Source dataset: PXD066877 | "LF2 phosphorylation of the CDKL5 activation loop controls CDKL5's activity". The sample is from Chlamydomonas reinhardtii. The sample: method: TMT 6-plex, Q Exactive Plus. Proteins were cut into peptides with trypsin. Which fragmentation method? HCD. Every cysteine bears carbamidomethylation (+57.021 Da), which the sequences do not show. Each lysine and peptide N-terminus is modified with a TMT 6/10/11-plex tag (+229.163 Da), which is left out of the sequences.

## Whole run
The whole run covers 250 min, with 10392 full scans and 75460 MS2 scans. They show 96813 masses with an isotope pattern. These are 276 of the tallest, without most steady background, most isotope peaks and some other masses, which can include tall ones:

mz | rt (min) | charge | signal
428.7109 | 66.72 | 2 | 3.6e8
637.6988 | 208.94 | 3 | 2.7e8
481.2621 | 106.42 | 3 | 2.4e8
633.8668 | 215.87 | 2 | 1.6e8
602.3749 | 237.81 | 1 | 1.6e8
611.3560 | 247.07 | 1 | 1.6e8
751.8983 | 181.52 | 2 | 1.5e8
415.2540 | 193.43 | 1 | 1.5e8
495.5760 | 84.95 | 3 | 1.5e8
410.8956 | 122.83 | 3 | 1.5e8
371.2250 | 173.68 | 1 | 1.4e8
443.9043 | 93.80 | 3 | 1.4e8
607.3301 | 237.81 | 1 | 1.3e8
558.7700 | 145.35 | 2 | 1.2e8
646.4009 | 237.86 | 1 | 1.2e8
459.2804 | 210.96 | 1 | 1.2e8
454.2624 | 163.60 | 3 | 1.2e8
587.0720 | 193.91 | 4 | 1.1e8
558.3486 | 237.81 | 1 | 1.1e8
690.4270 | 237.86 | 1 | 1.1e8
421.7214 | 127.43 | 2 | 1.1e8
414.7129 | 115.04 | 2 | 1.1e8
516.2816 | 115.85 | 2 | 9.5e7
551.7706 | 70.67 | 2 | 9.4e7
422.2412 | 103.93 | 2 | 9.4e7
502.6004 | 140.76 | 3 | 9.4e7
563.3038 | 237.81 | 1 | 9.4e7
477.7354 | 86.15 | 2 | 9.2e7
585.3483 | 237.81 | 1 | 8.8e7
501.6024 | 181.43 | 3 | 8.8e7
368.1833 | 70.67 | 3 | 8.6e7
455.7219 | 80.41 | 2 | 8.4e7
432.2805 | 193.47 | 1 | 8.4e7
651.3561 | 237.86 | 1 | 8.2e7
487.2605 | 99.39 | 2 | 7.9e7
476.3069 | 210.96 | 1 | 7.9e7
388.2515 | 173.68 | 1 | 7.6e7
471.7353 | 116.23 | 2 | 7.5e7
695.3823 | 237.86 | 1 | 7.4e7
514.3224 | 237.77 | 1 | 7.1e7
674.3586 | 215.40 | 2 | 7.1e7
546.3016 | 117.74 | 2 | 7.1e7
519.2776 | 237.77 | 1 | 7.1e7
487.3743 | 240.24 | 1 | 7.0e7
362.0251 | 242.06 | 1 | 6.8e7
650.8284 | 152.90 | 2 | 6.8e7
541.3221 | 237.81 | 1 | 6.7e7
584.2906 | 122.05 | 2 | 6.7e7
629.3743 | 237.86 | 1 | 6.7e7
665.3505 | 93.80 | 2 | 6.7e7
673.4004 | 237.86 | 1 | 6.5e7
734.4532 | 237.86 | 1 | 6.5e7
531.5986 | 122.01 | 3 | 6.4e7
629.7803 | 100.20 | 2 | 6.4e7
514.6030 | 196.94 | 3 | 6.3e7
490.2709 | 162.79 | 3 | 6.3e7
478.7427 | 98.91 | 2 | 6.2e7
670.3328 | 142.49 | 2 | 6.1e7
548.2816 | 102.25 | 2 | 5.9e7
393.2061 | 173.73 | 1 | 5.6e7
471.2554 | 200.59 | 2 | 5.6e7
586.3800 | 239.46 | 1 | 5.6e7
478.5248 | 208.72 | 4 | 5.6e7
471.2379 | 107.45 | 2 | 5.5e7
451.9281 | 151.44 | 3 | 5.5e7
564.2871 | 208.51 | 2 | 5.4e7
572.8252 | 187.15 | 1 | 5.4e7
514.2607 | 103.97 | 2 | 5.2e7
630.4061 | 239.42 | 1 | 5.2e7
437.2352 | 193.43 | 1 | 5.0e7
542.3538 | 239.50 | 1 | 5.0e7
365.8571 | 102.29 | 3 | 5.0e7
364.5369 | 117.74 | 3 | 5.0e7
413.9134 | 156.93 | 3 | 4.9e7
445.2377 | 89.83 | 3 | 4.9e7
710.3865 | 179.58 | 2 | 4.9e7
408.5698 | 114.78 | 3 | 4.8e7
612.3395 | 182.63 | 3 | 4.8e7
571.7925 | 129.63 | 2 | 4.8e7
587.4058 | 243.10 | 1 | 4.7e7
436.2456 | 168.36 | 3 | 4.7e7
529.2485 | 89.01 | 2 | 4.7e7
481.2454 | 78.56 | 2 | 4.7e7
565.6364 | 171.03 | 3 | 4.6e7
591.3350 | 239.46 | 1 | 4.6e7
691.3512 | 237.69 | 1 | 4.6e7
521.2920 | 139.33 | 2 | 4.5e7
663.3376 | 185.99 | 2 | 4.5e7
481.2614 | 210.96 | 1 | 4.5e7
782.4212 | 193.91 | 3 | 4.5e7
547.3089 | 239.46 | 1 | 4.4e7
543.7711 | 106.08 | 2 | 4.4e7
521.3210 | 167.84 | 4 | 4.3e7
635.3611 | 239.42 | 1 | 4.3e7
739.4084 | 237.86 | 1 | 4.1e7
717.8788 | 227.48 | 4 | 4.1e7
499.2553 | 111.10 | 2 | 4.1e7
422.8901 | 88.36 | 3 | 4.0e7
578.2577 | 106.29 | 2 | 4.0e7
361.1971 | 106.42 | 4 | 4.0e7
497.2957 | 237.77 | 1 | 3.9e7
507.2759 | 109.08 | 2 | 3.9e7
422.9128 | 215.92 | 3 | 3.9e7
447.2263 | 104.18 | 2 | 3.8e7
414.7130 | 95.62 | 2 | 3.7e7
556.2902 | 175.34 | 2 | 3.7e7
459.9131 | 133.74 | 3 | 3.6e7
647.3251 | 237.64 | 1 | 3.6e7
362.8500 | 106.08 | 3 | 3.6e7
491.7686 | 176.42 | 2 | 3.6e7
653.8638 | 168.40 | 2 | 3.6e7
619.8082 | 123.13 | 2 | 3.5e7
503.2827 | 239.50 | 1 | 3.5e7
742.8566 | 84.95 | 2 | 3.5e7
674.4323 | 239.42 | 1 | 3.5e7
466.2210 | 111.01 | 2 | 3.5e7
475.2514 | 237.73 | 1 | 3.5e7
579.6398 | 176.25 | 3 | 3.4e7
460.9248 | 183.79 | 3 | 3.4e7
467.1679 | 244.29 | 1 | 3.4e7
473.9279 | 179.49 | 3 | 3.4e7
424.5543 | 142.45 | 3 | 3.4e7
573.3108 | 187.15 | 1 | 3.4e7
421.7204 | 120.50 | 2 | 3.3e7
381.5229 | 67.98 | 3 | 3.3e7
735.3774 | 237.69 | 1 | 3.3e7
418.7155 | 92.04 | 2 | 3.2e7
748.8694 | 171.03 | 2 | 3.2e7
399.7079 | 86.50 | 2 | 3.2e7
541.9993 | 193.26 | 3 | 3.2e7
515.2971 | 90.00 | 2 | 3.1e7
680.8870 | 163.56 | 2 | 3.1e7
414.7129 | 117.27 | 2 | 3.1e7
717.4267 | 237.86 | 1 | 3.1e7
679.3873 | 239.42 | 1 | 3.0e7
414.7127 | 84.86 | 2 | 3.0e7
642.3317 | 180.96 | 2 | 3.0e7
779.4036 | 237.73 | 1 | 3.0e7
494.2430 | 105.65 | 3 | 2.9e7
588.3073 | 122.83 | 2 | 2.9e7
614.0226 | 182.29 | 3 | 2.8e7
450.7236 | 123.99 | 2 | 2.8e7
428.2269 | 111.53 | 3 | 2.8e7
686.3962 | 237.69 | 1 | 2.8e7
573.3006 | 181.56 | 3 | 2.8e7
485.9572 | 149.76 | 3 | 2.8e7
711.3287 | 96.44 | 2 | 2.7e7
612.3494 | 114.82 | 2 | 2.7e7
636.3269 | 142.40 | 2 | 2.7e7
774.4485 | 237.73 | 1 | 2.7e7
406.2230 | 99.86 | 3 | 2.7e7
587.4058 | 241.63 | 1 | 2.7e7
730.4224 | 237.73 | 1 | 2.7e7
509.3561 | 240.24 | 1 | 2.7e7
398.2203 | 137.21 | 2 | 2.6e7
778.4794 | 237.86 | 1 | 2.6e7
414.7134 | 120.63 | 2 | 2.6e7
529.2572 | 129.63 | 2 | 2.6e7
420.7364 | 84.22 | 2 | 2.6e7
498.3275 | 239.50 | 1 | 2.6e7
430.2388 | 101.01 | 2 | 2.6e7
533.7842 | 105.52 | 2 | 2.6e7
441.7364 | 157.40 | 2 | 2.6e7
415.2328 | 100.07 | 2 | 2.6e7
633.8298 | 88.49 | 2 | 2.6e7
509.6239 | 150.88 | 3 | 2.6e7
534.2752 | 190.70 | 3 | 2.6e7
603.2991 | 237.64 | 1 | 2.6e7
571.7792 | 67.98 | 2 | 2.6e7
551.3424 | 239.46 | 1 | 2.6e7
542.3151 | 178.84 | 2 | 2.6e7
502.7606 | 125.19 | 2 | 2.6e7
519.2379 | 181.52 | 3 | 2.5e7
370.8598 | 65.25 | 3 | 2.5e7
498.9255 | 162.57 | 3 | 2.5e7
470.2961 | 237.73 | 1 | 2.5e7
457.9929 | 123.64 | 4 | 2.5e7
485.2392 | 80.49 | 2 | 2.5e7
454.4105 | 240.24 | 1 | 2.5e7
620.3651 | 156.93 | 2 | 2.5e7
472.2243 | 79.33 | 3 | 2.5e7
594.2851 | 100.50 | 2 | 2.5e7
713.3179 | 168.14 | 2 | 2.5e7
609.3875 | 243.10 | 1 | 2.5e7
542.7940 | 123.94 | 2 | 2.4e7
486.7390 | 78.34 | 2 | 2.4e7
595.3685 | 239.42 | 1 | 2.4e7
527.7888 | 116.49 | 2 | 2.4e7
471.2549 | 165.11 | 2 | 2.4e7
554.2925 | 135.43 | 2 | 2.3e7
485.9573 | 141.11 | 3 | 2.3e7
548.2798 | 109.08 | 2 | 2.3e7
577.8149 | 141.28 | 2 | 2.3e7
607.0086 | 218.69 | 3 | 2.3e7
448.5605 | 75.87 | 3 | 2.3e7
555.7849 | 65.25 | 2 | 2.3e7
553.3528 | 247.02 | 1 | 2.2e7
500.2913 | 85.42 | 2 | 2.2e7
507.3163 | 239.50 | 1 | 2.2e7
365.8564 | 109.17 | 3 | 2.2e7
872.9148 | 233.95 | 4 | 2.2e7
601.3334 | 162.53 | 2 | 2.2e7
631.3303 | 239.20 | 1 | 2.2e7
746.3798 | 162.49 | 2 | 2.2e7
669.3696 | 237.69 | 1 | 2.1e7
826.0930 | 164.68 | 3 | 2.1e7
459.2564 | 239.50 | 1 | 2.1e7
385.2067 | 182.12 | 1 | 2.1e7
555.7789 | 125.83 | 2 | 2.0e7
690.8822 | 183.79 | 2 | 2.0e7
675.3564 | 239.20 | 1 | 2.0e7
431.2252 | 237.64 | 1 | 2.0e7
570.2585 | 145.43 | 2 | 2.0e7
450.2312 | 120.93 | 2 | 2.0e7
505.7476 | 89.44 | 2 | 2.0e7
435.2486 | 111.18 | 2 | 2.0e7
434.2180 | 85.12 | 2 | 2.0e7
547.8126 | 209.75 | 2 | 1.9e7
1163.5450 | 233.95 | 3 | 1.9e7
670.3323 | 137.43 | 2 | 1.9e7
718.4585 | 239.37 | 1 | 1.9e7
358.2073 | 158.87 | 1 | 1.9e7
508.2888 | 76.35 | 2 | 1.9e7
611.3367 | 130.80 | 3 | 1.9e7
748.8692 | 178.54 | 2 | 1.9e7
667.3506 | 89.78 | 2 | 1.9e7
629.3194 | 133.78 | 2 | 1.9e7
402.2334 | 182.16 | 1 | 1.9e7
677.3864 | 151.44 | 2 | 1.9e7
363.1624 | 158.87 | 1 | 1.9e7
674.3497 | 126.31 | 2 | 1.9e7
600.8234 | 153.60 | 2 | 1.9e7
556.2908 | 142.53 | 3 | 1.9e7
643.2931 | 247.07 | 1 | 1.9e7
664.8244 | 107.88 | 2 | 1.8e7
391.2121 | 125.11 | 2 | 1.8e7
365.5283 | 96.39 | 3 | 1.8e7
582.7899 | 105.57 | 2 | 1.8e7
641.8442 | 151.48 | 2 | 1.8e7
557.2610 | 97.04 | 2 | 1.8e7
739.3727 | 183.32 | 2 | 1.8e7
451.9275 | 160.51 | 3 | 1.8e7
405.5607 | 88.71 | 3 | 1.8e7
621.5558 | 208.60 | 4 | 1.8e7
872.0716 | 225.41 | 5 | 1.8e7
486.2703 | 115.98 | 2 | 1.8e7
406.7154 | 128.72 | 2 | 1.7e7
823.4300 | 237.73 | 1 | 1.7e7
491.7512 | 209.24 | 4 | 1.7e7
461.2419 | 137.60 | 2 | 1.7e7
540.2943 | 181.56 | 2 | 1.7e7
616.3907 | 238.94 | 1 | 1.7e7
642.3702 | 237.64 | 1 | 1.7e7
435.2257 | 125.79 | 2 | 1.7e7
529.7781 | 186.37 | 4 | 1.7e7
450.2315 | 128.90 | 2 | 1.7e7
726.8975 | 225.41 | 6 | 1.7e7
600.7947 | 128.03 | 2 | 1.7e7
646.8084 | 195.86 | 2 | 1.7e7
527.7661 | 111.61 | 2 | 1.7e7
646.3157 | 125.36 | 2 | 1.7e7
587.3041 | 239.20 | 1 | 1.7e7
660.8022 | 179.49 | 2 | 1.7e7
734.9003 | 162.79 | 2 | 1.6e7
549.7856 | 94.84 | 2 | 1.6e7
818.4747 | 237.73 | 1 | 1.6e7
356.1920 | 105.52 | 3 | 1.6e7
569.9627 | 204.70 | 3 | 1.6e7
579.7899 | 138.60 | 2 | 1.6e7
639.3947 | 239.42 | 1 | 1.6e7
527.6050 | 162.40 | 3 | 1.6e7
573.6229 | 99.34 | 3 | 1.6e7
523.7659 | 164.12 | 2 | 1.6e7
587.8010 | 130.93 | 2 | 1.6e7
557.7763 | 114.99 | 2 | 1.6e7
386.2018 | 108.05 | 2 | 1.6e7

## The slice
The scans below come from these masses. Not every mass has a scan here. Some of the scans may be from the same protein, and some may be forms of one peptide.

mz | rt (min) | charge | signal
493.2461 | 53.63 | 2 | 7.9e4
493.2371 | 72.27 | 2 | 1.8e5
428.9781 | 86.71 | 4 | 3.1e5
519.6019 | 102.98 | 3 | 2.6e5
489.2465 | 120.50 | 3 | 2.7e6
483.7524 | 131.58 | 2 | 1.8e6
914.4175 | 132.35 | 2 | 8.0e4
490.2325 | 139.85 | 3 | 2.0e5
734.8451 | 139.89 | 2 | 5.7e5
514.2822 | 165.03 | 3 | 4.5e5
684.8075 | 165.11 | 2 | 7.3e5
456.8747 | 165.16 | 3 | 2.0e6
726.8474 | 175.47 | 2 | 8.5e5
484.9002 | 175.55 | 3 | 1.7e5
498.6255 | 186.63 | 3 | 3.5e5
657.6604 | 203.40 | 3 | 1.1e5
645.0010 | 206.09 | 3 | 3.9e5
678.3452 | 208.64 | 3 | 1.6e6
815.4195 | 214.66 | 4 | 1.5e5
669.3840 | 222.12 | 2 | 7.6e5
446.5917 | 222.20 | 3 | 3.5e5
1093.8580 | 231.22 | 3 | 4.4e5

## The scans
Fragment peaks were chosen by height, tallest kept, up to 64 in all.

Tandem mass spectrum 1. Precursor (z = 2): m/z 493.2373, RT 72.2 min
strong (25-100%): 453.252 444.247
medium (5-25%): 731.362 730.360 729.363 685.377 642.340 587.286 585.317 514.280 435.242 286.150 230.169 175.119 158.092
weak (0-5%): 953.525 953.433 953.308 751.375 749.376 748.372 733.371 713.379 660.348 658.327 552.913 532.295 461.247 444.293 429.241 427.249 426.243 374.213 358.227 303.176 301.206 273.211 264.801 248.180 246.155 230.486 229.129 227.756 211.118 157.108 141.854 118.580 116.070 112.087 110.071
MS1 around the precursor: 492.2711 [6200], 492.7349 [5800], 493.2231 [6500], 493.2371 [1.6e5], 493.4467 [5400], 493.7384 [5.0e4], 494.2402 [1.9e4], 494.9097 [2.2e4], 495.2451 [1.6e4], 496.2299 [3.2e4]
Peak labels: 175.12 [y1 +R], 246.16 [y2 +A], 303.18 [y3 +G], 374.21 [y4 +A], 461.25 [y5 +S], 301.21 [b1 +A], 358.23 [b2 +G], 157.11 [y1-H2O], 158.09 [y1-NH3], 229.13 [y2-NH3], 286.15 [y3-NH3], 587.29 [y7-H3PO4], 427.25 [b3-H3PO4], 514.28 [b4-H3PO4], 585.32 [b5-H3PO4], 642.34 [b6-H3PO4], 713.38 [b7-H3PO4], 273.21 [a1], 444.25 [prec-H3PO4(2+)], 112.09 [Imm-R-NH3], 230.17 [whole tag]
Suggested sequence: AGS[Phospho]SAGAR (very high)
Source protein: Uncharacterized protein (CHLRE_10g440550v5, A0A2K3DAH4)

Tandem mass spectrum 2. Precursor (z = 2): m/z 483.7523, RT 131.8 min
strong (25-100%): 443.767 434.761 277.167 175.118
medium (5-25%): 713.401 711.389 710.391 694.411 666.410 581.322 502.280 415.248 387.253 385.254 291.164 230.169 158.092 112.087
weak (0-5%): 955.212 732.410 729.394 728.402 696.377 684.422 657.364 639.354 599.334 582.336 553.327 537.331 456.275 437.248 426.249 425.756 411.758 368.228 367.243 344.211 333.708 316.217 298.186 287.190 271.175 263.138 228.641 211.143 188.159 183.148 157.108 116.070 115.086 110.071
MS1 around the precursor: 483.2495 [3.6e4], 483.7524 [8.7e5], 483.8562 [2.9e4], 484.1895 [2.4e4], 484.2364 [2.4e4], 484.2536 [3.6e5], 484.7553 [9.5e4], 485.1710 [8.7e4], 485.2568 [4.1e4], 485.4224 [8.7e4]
Peak labels: 175.12 [y1 +R], 385.25 [y3 +PL], 287.19 [b1 +G], 344.21 [b2 +G], 415.25 [b3 +A], 157.11 [y1-H2O], 158.09 [y1-NH3], 271.18 [y2-NH3], 367.24 [y3-H2O], 368.23 [y3-NH3], 582.34 [y6-H3PO4], 581.32 [b5-H3PO4], 694.41 [b6-H3PO4], 316.22 [a2], 387.25 [a3], 434.76 [prec-H3PO4(2+)], 183.15 [PL-CO internal], 211.14 [PL internal], 112.09 [Imm-R-NH3], 230.17 [whole tag]
Suggested sequence: GGAS[Phospho]PLR (moderate)
Source protein: Uncharacterized protein (CHLRE_10g440550v5, A0A2K3DAH4), if the peptide is right

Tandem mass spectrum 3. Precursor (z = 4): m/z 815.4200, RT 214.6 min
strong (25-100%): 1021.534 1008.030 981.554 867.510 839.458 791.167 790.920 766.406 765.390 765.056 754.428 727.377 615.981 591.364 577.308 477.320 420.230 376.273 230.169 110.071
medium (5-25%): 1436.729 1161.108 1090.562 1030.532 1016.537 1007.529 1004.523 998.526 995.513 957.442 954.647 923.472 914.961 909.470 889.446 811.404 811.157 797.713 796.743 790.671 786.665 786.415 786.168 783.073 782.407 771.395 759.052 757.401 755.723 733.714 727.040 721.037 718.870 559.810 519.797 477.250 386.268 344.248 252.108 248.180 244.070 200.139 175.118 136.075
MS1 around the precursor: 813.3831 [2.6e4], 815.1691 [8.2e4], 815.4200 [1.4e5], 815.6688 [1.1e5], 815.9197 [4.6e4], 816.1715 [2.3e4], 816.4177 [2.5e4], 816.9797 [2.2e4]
Peak labels: 376.27 [y1 +K], 477.32 [y2 +T], 591.36 [y3 +N], 754.43 [y4 +Y], 867.51 [y5 +I], 981.55 [y6 +N], 559.81 [y7(2+) +H], 386.27 [b1 +R], 839.46 [b6], 420.23 [b6(2+)], 477.25 [b8(2+) +GG], 577.31 [b10(2+) +LS], 1436.73 [b13 +PAD], 718.87 [b13(2+)], 797.71 [b21(3+)], 1161.11 [y20-H3PO4(2+)], 923.47 [b17-H3PO4(2+)], 1021.53 [b19-H3PO4(2+)], 790.67 [prec-H3PO4(4+)], 252.11 [HN internal], 110.07 [Imm-H], 136.08 [Imm-Y], 230.17 [whole tag], 790.92 [prec-H3PO4(4+) 13C], 791.17 [prec-H3PO4(4+) 13C2]
Suggested sequence: RPSGPDGGLSPADRPSS[Phospho]PVHNIYNTK selected as M+1 (moderate); alternatively RPSGPDGGLSPADRPS[Phospho]SPVHNIYNTK selected as M+1 (very low)
The fragments leave the site open.
Source protein: Uncharacterized protein (CHLRE_10g440550v5, A0A2K3DAH4)

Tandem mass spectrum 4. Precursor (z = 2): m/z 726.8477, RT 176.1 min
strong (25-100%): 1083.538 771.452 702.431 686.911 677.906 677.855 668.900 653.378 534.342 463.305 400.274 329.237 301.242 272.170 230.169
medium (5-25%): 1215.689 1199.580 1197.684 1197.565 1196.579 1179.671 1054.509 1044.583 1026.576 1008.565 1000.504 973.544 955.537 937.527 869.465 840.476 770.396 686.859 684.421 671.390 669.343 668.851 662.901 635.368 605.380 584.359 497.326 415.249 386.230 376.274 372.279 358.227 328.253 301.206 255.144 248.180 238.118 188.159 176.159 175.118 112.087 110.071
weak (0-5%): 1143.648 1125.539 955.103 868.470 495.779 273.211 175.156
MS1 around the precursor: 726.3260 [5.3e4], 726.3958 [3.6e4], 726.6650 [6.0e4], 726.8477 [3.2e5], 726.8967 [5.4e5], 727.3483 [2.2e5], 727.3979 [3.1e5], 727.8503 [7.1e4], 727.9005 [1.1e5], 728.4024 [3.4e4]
Peak labels: 175.12 [y1 +R], 272.17 [y2 +P], 301.21 [b1 +A], 358.23 [b2 +G], 415.25 [b3 +G], 770.40 [b7], 869.47 [b8 +V], 1000.50 [b9 +M], 255.14 [y2-NH3], 1054.51 [y11-H3PO4], 1083.54 [b10-H3PO4], 273.21 [a1], 677.86 [prec-H3PO4(2+)], 112.09 [Imm-R-NH3], 230.17 [whole tag]
Suggested sequence: AGGPGSNVMT[Phospho]PR (very high)
Source protein: Uncharacterized protein (CHLRE_10g440550v5, A0A2K3DAH4)

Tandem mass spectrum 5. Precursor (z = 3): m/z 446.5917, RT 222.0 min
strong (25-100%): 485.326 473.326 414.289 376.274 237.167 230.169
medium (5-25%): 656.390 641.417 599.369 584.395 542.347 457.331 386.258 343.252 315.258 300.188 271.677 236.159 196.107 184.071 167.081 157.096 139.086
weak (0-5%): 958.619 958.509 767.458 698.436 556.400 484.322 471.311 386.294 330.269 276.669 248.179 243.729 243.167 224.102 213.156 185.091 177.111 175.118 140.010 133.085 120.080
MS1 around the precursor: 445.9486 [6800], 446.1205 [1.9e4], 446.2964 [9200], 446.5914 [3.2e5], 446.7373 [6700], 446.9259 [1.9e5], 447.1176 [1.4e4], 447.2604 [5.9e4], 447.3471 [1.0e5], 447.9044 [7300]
Peak labels: 376.27 [y1 +K], 473.33 [y2 +P], 237.17 [y2(2+)], 343.25 [b1 +L], 414.29 [b2 +A], 485.33 [b3 +A], 584.40 [b4 +V], 641.42 [b5 +G], 698.44 [b6 +G], 542.35 [y3-H3PO4], 271.68 [y3-H3PO4(2+)], 599.37 [y4-H3PO4], 300.19 [y4-H3PO4(2+)], 656.39 [y5-H3PO4], 767.46 [b7-H3PO4], 315.26 [a1], 386.29 [a2], 457.33 [a3], 556.40 [a4], 157.10 [VG internal], 230.17 [whole tag]
Suggested sequence: LAAVGGS[Phospho]PK (very high)
Source protein: Uncharacterized protein (CHLRE_10g440550v5, A0A2K3DAH4)

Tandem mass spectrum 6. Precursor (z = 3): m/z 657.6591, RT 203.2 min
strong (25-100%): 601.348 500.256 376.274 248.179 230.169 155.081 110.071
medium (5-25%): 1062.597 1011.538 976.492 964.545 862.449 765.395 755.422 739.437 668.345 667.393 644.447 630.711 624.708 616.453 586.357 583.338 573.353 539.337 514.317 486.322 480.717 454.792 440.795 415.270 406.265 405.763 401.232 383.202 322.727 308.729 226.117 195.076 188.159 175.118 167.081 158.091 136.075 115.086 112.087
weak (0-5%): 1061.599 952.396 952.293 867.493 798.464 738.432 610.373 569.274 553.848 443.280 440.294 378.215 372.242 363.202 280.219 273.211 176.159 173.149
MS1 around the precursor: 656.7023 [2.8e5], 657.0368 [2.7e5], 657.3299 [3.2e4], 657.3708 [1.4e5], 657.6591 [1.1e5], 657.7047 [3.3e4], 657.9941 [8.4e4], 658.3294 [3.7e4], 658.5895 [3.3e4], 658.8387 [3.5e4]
Peak labels: 175.12 [y1 +R], 500.26 [y5], 480.72 [y9(2+)], 401.23 [b2 +GN], 514.32 [b3 +L], 601.35 [b4 +S], 755.42 [b6 +PG], 1011.54 [b10], 158.09 [y1-NH3], 569.27 [y6-H3PO4], 668.35 [y7-H3PO4], 765.40 [y8-H3PO4], 383.20 [y8-H3PO4(2+)], 862.45 [y9-H3PO4], 976.49 [y11-H3PO4], 583.34 [b4-H2O], 486.32 [a3], 573.35 [a4], 226.12 [PGA internal], 112.09 [Imm-R-NH3], 230.17 [whole tag]
Suggested sequence: GNLSPGAAGGPPVS[Phospho]PGNGR (very high)
Source protein: Uncharacterized protein (CHLRE_10g440550v5, A0A2K3DAH4)

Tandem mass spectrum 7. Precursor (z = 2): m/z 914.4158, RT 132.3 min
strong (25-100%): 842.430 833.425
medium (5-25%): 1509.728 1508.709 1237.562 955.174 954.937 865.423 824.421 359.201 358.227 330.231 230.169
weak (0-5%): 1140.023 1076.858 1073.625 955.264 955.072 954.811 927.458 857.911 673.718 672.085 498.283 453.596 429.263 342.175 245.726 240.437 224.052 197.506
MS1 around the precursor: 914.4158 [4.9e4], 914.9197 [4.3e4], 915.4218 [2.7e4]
Peak labels: none
Suggested sequence: no reliable match

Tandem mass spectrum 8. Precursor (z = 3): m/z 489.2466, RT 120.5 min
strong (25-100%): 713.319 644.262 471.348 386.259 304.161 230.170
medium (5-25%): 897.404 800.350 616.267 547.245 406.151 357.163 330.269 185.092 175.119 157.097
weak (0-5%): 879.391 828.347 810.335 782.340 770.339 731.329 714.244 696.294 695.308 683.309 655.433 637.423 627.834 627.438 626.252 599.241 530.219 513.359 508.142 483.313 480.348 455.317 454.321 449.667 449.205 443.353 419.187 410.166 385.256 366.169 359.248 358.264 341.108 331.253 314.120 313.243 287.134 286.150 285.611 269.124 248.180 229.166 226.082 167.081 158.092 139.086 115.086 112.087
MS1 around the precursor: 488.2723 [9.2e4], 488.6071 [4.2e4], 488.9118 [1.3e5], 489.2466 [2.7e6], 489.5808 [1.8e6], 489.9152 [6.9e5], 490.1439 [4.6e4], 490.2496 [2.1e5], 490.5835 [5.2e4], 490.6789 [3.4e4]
Peak labels: none
Suggested sequence: no reliable match

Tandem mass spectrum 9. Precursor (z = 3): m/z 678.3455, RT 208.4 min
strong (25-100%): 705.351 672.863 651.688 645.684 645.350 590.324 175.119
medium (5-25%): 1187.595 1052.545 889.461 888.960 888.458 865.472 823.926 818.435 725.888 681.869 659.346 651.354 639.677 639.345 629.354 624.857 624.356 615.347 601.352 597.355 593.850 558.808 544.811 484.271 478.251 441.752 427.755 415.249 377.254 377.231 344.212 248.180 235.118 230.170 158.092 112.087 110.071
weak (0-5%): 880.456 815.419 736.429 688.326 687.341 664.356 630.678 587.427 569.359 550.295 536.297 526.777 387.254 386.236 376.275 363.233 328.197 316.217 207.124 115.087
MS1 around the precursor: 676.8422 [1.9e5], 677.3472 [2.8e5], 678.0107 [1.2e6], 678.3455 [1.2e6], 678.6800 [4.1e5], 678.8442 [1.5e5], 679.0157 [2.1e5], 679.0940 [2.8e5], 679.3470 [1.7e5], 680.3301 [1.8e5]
Peak labels: none
Suggested sequence: no reliable match

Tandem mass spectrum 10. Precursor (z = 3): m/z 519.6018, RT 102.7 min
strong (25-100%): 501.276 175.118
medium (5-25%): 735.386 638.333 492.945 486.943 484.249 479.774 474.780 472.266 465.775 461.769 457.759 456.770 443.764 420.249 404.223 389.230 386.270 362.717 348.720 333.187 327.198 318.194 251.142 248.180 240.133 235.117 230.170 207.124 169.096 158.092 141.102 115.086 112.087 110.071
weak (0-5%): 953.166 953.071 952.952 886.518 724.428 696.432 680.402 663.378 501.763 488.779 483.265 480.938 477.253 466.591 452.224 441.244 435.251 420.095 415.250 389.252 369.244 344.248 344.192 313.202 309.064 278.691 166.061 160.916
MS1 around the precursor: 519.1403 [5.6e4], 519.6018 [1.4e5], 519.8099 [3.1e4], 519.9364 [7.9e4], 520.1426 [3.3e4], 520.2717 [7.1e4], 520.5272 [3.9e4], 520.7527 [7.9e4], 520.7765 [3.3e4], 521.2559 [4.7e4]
Peak labels: 175.12 [y1 +R], 333.19 [y3 +AS], 404.22 [y4 +A], 501.28 [y5 +P], 251.14 [y5(2+)], 638.33 [y6 +H], 735.39 [y7 +P], 386.27 [b1 +R], 158.09 [y1-NH3], 483.27 [y5-H2O], 484.25 [y5-NH3], 327.20 [b4-H3PO4(2+)], 724.43 [b5-H3PO4], 362.72 [b5-H3PO4(2+)], 479.77 [b7-H3PO4(2+)], 486.94 [prec-H3PO4(3+)], 141.10 [AP-CO internal], 169.10 [AP internal], 207.12 [PH-CO internal], 235.12 [PH internal], 240.13 [PAA internal], 110.07 [Imm-H], 112.09 [Imm-R-NH3], 230.17 [whole tag]
Suggested sequence: RPTS[Phospho]APHPAASR (moderate); alternatively RPT[Phospho]SAPHPAASR (very low)
The fragments leave the site open.
Source protein: RING-type domain-containing protein (CHLRE_01g000750v5, A0A2K3E4N5)

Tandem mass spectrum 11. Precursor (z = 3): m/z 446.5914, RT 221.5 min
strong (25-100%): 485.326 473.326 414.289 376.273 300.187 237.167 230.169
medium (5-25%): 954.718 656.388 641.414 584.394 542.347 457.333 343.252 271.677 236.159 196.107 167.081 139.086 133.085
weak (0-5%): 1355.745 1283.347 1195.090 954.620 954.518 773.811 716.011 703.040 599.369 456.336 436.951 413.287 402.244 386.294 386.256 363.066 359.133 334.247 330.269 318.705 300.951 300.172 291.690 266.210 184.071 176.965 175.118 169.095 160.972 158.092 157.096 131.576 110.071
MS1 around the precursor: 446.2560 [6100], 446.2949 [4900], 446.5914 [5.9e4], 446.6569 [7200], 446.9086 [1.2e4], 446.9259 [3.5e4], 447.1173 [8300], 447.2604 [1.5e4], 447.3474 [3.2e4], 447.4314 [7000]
Same precursor as scan 5. Shared peaks include that scan's b1, b2, b3, b4, b5, y1, y2 and y2(2+).
Peak labels: 376.27 [y1 +K], 473.33 [y2 +P], 237.17 [y2(2+)], 343.25 [b1 +L], 414.29 [b2 +A], 485.33 [b3 +A], 584.39 [b4 +V], 641.41 [b5 +G], 542.35 [y3-H3PO4], 271.68 [y3-H3PO4(2+)], 599.37 [y4-H3PO4], 300.19 [y4-H3PO4(2+)], 656.39 [y5-H3PO4], 386.29 [a2], 457.33 [a3], 157.10 [VG internal], 230.17 [whole tag]
Suggested sequence: LAAVGGS[Phospho]PK (very high)
Source protein: Uncharacterized protein (CHLRE_10g440550v5, A0A2K3DAH4)

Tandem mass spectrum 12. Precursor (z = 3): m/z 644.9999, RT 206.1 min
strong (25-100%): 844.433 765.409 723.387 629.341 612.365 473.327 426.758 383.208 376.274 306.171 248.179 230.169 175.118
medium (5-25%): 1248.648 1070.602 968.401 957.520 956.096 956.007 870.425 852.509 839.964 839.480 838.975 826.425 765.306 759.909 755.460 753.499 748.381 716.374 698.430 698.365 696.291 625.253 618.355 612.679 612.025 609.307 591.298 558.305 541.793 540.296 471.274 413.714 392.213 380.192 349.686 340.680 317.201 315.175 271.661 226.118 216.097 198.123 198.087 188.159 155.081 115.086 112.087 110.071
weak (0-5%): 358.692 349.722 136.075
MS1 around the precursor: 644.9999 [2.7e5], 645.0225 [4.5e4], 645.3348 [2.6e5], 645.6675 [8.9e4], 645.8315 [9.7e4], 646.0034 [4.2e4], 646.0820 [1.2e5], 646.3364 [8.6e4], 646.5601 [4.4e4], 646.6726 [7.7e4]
Peak labels: 175.12 [y1 +R], 271.66 [y4(2+) +PNR], 609.31 [y10(2+)], 317.20 [b1 +S], 471.27 [b3 +PG], 558.31 [b4 +S], 629.34 [b5 +A], 716.37 [b6 +S], 844.43 [b7 +Q], 957.52 [b8 +L], 1070.60 [b9 +L], 306.17 [y5-H3PO4(2+)], 765.41 [y7-H3PO4], 383.21 [y7-H3PO4(2+)], 759.91 [y15-H3PO4(2+)], 540.30 [b4-H2O], 698.37 [b6-H2O], 826.43 [b7-H2O], 198.09 [GSA-H2O internal], 216.10 [GSA internal], 112.09 [Imm-R-NH3], 230.17 [whole tag]
Suggested sequence: SPGSASQLLPGS[Phospho]PNRR (very high)
Source protein: Uncharacterized protein (CHLRE_10g440550v5, A0A2K3DAH4)

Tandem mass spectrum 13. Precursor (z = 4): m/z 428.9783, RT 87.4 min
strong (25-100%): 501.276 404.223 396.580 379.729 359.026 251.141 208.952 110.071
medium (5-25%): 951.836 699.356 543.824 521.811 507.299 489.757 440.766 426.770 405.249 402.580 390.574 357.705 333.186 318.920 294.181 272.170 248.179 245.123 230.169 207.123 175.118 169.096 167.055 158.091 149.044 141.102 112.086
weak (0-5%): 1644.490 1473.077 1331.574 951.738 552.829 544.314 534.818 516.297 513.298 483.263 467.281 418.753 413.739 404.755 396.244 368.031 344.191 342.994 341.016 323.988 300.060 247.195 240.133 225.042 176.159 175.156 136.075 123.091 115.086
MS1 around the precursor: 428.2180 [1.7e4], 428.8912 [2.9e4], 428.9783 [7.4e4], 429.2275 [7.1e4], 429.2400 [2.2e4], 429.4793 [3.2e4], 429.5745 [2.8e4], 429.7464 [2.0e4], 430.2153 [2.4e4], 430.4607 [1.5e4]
Peak labels: 175.12 [y1 +R], 333.19 [y3 +AS], 404.22 [y4 +A], 501.28 [y5 +P], 251.14 [y5(2+)], 489.76 [b6(2+)], 158.09 [y1-NH3], 245.12 [y2-NH3], 483.26 [y5-H2O], 405.25 [b5-H3PO4(2+)], 440.77 [b6-H3PO4(2+)], 240.13 [PAA internal], 110.07 [Imm-H], 112.09 [Imm-R-NH3], 230.17 [whole tag]
Suggested sequence: RRPTS[Phospho]APHPAASR (moderate); alternatively RRPT[Phospho]SAPHPAASR (very low)
The fragments leave the site open.
Source protein: RING-type domain-containing protein (CHLRE_01g000750v5, A0A2K3E4N5)

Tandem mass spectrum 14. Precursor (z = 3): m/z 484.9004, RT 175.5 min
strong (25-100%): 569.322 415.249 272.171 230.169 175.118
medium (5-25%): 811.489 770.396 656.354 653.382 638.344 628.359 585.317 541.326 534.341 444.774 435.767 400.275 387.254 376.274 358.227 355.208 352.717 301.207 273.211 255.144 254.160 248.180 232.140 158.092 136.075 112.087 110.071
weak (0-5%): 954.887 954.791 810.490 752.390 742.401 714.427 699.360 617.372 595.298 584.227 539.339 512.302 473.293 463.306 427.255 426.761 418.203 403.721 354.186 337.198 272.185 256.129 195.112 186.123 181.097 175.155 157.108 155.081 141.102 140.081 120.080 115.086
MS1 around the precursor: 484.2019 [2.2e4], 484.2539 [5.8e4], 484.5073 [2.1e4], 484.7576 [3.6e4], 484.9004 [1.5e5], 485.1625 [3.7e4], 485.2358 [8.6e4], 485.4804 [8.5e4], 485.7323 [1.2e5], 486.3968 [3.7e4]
The same neutral mass as scan 4, at another charge. The peaks in common include scan 4's b1, b2, b3, b7, y1 and y2.
Peak labels: 175.12 [y1 +R], 272.17 [y2 +P], 584.23 [y4 +MT[Phospho]], 301.21 [b1 +A], 358.23 [b2 +G], 415.25 [b3 +G], 512.30 [b4 +P], 569.32 [b5 +G], 656.35 [b6 +S], 770.40 [b7 +N], 157.11 [y1-H2O], 158.09 [y1-NH3], 254.16 [y2-H2O], 255.14 [y2-NH3], 355.21 [y3-H3PO4], 585.32 [y5-H3PO4], 699.36 [y6-H3PO4], 638.34 [b6-H2O], 752.39 [b7-H2O], 273.21 [a1], 387.25 [a3], 541.33 [a5], 628.36 [a6], 742.40 [a7], 155.08 [GP internal], 112.09 [Imm-R-NH3], 230.17 [whole tag]
Suggested sequence: AGGPGSNVMT[Phospho]PR (very high)
Source protein: Uncharacterized protein (CHLRE_10g440550v5, A0A2K3DAH4)

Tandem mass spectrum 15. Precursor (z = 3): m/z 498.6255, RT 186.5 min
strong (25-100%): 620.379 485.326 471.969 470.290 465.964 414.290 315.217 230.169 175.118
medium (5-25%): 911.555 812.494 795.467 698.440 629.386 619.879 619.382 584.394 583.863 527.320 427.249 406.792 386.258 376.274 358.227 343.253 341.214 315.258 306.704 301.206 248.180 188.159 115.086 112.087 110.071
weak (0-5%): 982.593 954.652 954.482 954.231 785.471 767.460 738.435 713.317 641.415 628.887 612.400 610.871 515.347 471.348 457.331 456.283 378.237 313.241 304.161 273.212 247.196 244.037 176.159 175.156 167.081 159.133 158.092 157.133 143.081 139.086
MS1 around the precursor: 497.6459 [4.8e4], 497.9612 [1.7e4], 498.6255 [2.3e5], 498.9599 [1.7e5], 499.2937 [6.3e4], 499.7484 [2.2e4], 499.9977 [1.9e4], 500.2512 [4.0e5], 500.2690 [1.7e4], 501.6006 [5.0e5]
Relative to scan 5, this peptide measures about 156.10 Da heavier. The peaks in common include scan 5's b1, b2, b3, b4, b5 and b6. Shifted by that mass, divided by the ion's charge: that scan's y2(2+) to 315.22 (y3(2+) here).
Peak labels: 175.12 [y1 +R], 315.22 [y3(2+) +PK], 343.25 [b1 +L], 414.29 [b2 +A], 485.33 [b3 +A], 584.39 [b4 +V], 641.42 [b5 +G], 698.44 [b6 +G], 158.09 [y1-NH3], 515.35 [y2-NH3], 612.40 [y3-NH3], 306.70 [y3-NH3(2+)], 378.24 [y5-H3PO4(2+)], 812.49 [y6-H3PO4], 911.56 [y7-H3PO4], 456.28 [y7-H3PO4(2+)], 982.59 [y8-H3PO4], 527.32 [y9-H3PO4(2+)], 767.46 [b7-H3PO4], 315.26 [a1], 457.33 [a3], 465.96 [prec-H3PO4(3+)], 115.09 [AA-CO internal], 143.08 [AA internal], 112.09 [Imm-R-NH3], 230.17 [whole tag]
Suggested sequence: LAAVGGS[Phospho]PKR (very high)
Source protein: Uncharacterized protein (CHLRE_10g440550v5, A0A2K3DAH4)

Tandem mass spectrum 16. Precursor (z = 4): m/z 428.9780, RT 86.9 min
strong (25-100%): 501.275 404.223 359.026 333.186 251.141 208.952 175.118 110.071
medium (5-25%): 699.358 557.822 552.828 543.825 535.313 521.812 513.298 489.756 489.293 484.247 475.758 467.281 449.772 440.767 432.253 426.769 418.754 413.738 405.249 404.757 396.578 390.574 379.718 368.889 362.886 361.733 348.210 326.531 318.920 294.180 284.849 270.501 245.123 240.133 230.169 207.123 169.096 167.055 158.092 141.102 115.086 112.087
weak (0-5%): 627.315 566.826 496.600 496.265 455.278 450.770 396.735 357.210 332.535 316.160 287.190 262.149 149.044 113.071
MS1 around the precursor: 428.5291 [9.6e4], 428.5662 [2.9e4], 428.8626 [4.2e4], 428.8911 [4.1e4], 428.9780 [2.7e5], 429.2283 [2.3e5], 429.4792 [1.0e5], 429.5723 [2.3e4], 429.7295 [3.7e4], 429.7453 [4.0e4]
Peak labels: 175.12 [y1 +R], 262.15 [y2 +S], 333.19 [y3 +A], 404.22 [y4 +A], 501.28 [y5 +P], 251.14 [y5(2+)], 489.76 [b6(2+)], 158.09 [y1-NH3], 245.12 [y2-NH3], 316.16 [y3-NH3], 484.25 [y5-NH3], 361.73 [b4-H3PO4(2+)], 405.25 [b5-H3PO4(2+)], 440.77 [b6-H3PO4(2+)], 489.29 [b7-H3PO4(2+)], 557.82 [b8-H3PO4(2+)], 141.10 [AP-CO internal], 169.10 [AP internal], 240.13 [PAA internal], 110.07 [Imm-H], 112.09 [Imm-R-NH3], 230.17 [whole tag]
Suggested sequence: RRPT[Phospho]SAPHPAASR (moderate); alternatively RRPTS[Phospho]APHPAASR (very low)
The fragments leave the site open.
Source protein: RING-type domain-containing protein (CHLRE_01g000750v5, A0A2K3E4N5)

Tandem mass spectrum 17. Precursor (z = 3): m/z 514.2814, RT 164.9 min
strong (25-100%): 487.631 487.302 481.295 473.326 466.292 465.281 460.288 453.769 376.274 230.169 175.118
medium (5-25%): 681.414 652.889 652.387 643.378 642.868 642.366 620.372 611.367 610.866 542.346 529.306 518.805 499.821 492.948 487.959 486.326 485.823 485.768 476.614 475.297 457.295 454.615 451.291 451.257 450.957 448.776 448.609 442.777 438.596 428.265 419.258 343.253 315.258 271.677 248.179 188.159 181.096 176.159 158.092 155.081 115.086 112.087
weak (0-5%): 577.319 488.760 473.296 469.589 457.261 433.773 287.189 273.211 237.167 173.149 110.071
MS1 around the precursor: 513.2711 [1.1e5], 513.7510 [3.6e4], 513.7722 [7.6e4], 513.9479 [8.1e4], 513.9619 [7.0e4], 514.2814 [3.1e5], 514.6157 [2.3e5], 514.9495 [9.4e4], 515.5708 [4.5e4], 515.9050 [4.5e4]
Peak labels: 376.27 [y1 +K], 473.33 [y2 +P], 237.17 [y2(2+)], 343.25 [b1 +L], 577.32 [b3 +M[Oxidation]S], 451.26 [b6(2+) +PAR], 542.35 [y3-H3PO4], 271.68 [y3-H3PO4(2+)], 433.77 [y6-H3PO4(2+)], 681.41 [b5-CH4SO], 485.77 [b7-H3PO4(2+)], 315.26 [a1], 492.95 [prec-CH4SO(3+)], 112.09 [Imm-R-NH3], 230.17 [whole tag]
Suggested sequence: LM[Oxidation]SPARS[Phospho]PK (high)
Source protein: Uncharacterized protein (CHLRE_10g440550v5, A0A2K3DAH4)

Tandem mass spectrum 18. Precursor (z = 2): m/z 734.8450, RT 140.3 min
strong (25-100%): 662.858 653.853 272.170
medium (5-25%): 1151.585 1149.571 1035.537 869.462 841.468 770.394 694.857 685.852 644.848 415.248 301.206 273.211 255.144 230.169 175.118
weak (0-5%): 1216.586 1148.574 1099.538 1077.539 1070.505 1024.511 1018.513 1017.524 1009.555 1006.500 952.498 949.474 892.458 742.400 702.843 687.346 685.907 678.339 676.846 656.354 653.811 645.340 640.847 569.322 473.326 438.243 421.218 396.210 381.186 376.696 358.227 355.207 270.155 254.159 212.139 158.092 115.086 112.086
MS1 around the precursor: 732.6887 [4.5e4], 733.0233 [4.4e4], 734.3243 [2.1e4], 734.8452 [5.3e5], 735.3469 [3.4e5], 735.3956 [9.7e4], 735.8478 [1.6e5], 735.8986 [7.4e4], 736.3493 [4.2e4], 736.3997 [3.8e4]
Compared with scan 4, the neutral mass is about 15.99 Da heavier. Recurring here: scan 4's b1, b2, b3, b7, b8, y1 and y2.
Peak labels: 175.12 [y1 +R], 272.17 [y2 +P], 301.21 [b1 +A], 358.23 [b2 +G], 415.25 [b3 +G], 569.32 [b5 +PG], 656.35 [b6 +S], 770.39 [b7 +N], 869.46 [b8 +V], 158.09 [y1-NH3], 254.16 [y2-H2O], 255.14 [y2-NH3], 355.21 [y3-H3PO4], 1070.51 [y11-H3PO4], 952.50 [b9-CH4SO], 1099.54 [b10-H3PO4], 273.21 [a1], 742.40 [a7], 841.47 [a8], 685.85 [prec-H3PO4(2+)], 702.84 [prec-CH4SO(2+)], 112.09 [Imm-R-NH3], 230.17 [whole tag]
Suggested sequence: AGGPGSNVM[Oxidation]T[Phospho]PR (very high)
Source protein: Uncharacterized protein (CHLRE_10g440550v5, A0A2K3DAH4)

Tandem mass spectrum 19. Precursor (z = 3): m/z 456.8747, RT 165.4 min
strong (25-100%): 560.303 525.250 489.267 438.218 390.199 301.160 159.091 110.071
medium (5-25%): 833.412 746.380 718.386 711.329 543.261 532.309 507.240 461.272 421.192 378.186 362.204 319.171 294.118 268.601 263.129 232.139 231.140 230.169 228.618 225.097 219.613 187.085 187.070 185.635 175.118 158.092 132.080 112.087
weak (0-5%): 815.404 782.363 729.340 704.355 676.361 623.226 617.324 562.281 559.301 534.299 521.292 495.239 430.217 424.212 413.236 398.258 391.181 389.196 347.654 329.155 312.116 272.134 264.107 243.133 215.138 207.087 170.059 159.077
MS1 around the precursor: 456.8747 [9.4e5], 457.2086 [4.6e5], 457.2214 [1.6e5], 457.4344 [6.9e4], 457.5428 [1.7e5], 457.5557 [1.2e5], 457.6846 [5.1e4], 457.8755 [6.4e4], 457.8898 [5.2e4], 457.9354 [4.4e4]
Peak labels: 175.12 [y1 +R], 232.14 [y2 +G], 268.60 [y4(2+) +HS[Phospho]], 623.23 [y5 +S], 312.12 [y5(2+)], 294.12 [y7(3+) +AW], 390.20 [b1 +C], 489.27 [b2 +V], 560.30 [b3 +A], 746.38 [b4 +W], 833.41 [b5 +S], 158.09 [y1-NH3], 301.16 [y3-H3PO4], 438.22 [y4-H3PO4], 219.61 [y4-H3PO4(2+)], 525.25 [y5-H3PO4], 263.13 [y5-H3PO4(2+)], 711.33 [y6-H3PO4], 782.36 [y7-H3PO4], 815.40 [b5-H2O], 362.20 [a1], 461.27 [a2], 532.31 [a3], 718.39 [a4], 424.21 [prec-H3PO4(3+)], 207.09 [SH-H2O internal], 225.10 [SH internal], 110.07 [Imm-H], 112.09 [Imm-R-NH3], 159.09 [Imm-W], 230.17 [whole tag]
Suggested sequence: CVAWSHS[Phospho]GR (very high)
Source protein: NACHT domain-containing protein (CHLRE_17g723450v5, A0A2K3CQG1)

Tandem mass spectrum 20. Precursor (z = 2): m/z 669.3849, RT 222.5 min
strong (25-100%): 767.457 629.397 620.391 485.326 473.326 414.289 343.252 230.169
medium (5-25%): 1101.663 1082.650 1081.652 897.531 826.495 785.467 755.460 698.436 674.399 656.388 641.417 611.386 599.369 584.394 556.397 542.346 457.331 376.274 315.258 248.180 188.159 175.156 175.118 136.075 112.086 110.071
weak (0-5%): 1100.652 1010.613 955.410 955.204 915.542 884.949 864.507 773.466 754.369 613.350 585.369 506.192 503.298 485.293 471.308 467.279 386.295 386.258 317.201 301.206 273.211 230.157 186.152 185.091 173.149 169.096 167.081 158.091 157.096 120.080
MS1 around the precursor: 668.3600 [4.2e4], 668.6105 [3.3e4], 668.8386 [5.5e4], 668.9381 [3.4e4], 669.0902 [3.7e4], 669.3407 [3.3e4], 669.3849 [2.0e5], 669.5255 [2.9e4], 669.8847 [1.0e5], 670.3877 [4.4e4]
Same neutral mass as scan 5, at another charge and at about the same time. Recurring here: scan 5's b1, b2, b3, b4, b5, b6, y1 and y2.
Peak labels: 376.27 [y1 +K], 473.33 [y2 +P], 754.37 [y5 +GGS[Phospho]], 343.25 [b1 +L], 414.29 [b2 +A], 485.33 [b3 +A], 584.39 [b4 +V], 641.42 [b5 +G], 698.44 [b6 +G], 542.35 [y3-H3PO4], 599.37 [y4-H3PO4], 656.39 [y5-H3PO4], 755.46 [y6-H3PO4], 826.50 [y7-H3PO4], 897.53 [y8-H3PO4], 767.46 [b7-H3PO4], 864.51 [b8-H3PO4], 315.26 [a1], 386.30 [a2], 457.33 [a3], 556.40 [a4], 620.39 [prec-H3PO4(2+)], 157.10 [VG internal], 230.17 [whole tag]
Suggested sequence: LAAVGGS[Phospho]PK (very high)
Source protein: Uncharacterized protein (CHLRE_10g440550v5, A0A2K3DAH4)

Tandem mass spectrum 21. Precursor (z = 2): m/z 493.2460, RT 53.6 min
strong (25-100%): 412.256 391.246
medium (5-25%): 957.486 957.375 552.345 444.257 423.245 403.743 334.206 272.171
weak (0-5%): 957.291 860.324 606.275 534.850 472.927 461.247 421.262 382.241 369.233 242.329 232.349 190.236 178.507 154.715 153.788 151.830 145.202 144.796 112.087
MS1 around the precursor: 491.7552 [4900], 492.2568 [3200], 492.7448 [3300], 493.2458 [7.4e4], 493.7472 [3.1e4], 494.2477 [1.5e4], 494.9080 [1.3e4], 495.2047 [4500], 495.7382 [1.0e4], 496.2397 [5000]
Peak labels: none
Suggested sequence: no peptide assigned

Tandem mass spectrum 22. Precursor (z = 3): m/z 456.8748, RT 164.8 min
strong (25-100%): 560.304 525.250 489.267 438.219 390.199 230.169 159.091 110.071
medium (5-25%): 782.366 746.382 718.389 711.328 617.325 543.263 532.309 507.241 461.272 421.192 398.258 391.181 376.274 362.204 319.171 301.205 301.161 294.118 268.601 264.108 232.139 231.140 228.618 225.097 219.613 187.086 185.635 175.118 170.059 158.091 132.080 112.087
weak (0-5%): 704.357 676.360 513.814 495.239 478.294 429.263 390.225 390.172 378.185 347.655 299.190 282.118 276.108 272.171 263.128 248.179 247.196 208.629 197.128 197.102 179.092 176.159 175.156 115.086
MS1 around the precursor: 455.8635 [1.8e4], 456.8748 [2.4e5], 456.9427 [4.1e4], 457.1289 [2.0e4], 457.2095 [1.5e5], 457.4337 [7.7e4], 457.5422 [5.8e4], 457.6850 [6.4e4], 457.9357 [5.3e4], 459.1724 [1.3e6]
The same precursor as scan 19. The peaks in common include that scan's b1, b2, b3, b4, y1, y2, y4(2+) and y7(3+).
Peak labels: 175.12 [y1 +R], 232.14 [y2 +G], 268.60 [y4(2+) +HS[Phospho]], 294.12 [y7(3+) +AWS], 390.20 [b1 +C], 489.27 [b2 +V], 560.30 [b3 +A], 746.38 [b4 +W], 158.09 [y1-NH3], 301.16 [y3-H3PO4], 438.22 [y4-H3PO4], 219.61 [y4-H3PO4(2+)], 525.25 [y5-H3PO4], 263.13 [y5-H3PO4(2+)], 711.33 [y6-H3PO4], 782.37 [y7-H3PO4], 362.20 [a1], 461.27 [a2], 532.31 [a3], 718.39 [a4], 197.10 [SH-CO internal], 225.10 [SH internal], 110.07 [Imm-H], 112.09 [Imm-R-NH3], 159.09 [Imm-W], 230.17 [whole tag]
Suggested sequence: CVAWSHS[Phospho]GR (high)
Source protein: NACHT domain-containing protein (CHLRE_17g723450v5, A0A2K3CQG1)

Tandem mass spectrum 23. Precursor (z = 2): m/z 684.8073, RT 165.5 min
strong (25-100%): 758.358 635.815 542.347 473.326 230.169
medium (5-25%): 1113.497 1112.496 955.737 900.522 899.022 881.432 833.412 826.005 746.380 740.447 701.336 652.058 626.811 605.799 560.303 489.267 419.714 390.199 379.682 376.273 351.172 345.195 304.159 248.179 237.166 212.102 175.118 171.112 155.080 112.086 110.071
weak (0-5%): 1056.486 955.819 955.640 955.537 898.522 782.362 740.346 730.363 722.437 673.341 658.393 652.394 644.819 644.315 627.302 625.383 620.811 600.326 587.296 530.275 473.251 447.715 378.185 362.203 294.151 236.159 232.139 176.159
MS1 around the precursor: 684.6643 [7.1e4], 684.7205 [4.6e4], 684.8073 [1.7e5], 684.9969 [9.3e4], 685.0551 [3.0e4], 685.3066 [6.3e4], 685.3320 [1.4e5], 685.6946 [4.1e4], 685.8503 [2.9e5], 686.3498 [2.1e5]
The same neutral mass as scan 19, in a different charge state and at about the same time. The peaks in common include scan 19's b1, b2, b3, b4, b5, y1 and y2.
Peak labels: 175.12 [y1 +R], 232.14 [y2 +G], 390.20 [b1 +C], 489.27 [b2 +V], 560.30 [b3 +A], 746.38 [b4 +W], 833.41 [b5 +S], 782.36 [y7-H3PO4], 881.43 [y8-H3PO4], 362.20 [a1], 635.82 [prec-H3PO4(2+)], 110.07 [Imm-H], 112.09 [Imm-R-NH3], 230.17 [whole tag]
Suggested sequence: CVAWSHS[Phospho]GR (high)
Source protein: NACHT domain-containing protein (CHLRE_17g723450v5, A0A2K3CQG1)

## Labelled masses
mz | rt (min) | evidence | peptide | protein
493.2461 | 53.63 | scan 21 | not assigned | -
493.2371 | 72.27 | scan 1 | AGS[Phospho]SAGAR | Uncharacterized protein (A0A2K3DAH4)
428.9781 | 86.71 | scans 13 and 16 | RRPT[Phospho]SAPHPAASR (site uncertain) | RING-type domain-containing protein (A0A2K3E4N5)
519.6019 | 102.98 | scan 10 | RPTS[Phospho]APHPAASR (site uncertain) | RING-type domain-containing protein (A0A2K3E4N5)
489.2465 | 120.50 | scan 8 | not assigned | -
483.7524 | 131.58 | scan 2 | GGAS[Phospho]PLR (uncertain) | Uncharacterized protein (A0A2K3DAH4), if the peptide is right
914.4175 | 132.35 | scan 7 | not assigned | -
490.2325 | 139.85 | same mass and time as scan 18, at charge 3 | AGGPGSNVM[Oxidation]T[Phospho]PR | Uncharacterized protein (A0A2K3DAH4)
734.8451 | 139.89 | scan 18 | AGGPGSNVM[Oxidation]T[Phospho]PR | Uncharacterized protein (A0A2K3DAH4)
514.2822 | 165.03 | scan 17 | LM[Oxidation]SPARS[Phospho]PK | Uncharacterized protein (A0A2K3DAH4)
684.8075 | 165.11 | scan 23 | CVAWSHS[Phospho]GR | NACHT domain-containing protein (A0A2K3CQG1)
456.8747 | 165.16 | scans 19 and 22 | CVAWSHS[Phospho]GR | NACHT domain-containing protein (A0A2K3CQG1)
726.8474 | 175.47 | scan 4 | AGGPGSNVMT[Phospho]PR | Uncharacterized protein (A0A2K3DAH4)
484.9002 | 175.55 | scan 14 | AGGPGSNVMT[Phospho]PR | Uncharacterized protein (A0A2K3DAH4)
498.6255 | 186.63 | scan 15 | LAAVGGS[Phospho]PKR | Uncharacterized protein (A0A2K3DAH4)
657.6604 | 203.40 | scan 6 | GNLSPGAAGGPPVS[Phospho]PGNGR | Uncharacterized protein (A0A2K3DAH4)
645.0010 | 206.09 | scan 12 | SPGSASQLLPGS[Phospho]PNRR | Uncharacterized protein (A0A2K3DAH4)
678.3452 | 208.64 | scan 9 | not assigned | -
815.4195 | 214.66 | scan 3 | RPSGPDGGLSPADRPSS[Phospho]PVHNIYNTK selected as M+1 (site uncertain) | Uncharacterized protein (A0A2K3DAH4)
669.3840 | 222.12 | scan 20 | LAAVGGS[Phospho]PK | Uncharacterized protein (A0A2K3DAH4)
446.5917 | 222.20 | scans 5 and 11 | LAAVGGS[Phospho]PK | Uncharacterized protein (A0A2K3DAH4)
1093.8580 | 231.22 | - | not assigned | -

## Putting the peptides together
- Scans 1, 3, 4, 5, 6, 11, 12, 14, 15, 17, 18 and 20: 8 peptides of Uncharacterized protein (CHLRE_10g440550v5, A0A2K3DAH4). These scans cover residues 269-284, 339-365, 848-882, 1036-1047 and 1430-1439 of its 3892 residues. Scan 2 may belong here too.
- Scans 10, 13 and 16: 2 peptides of RING-type domain-containing protein (CHLRE_01g000750v5, A0A2K3E4N5). These scans cover residues 617-629 of its 989 residues.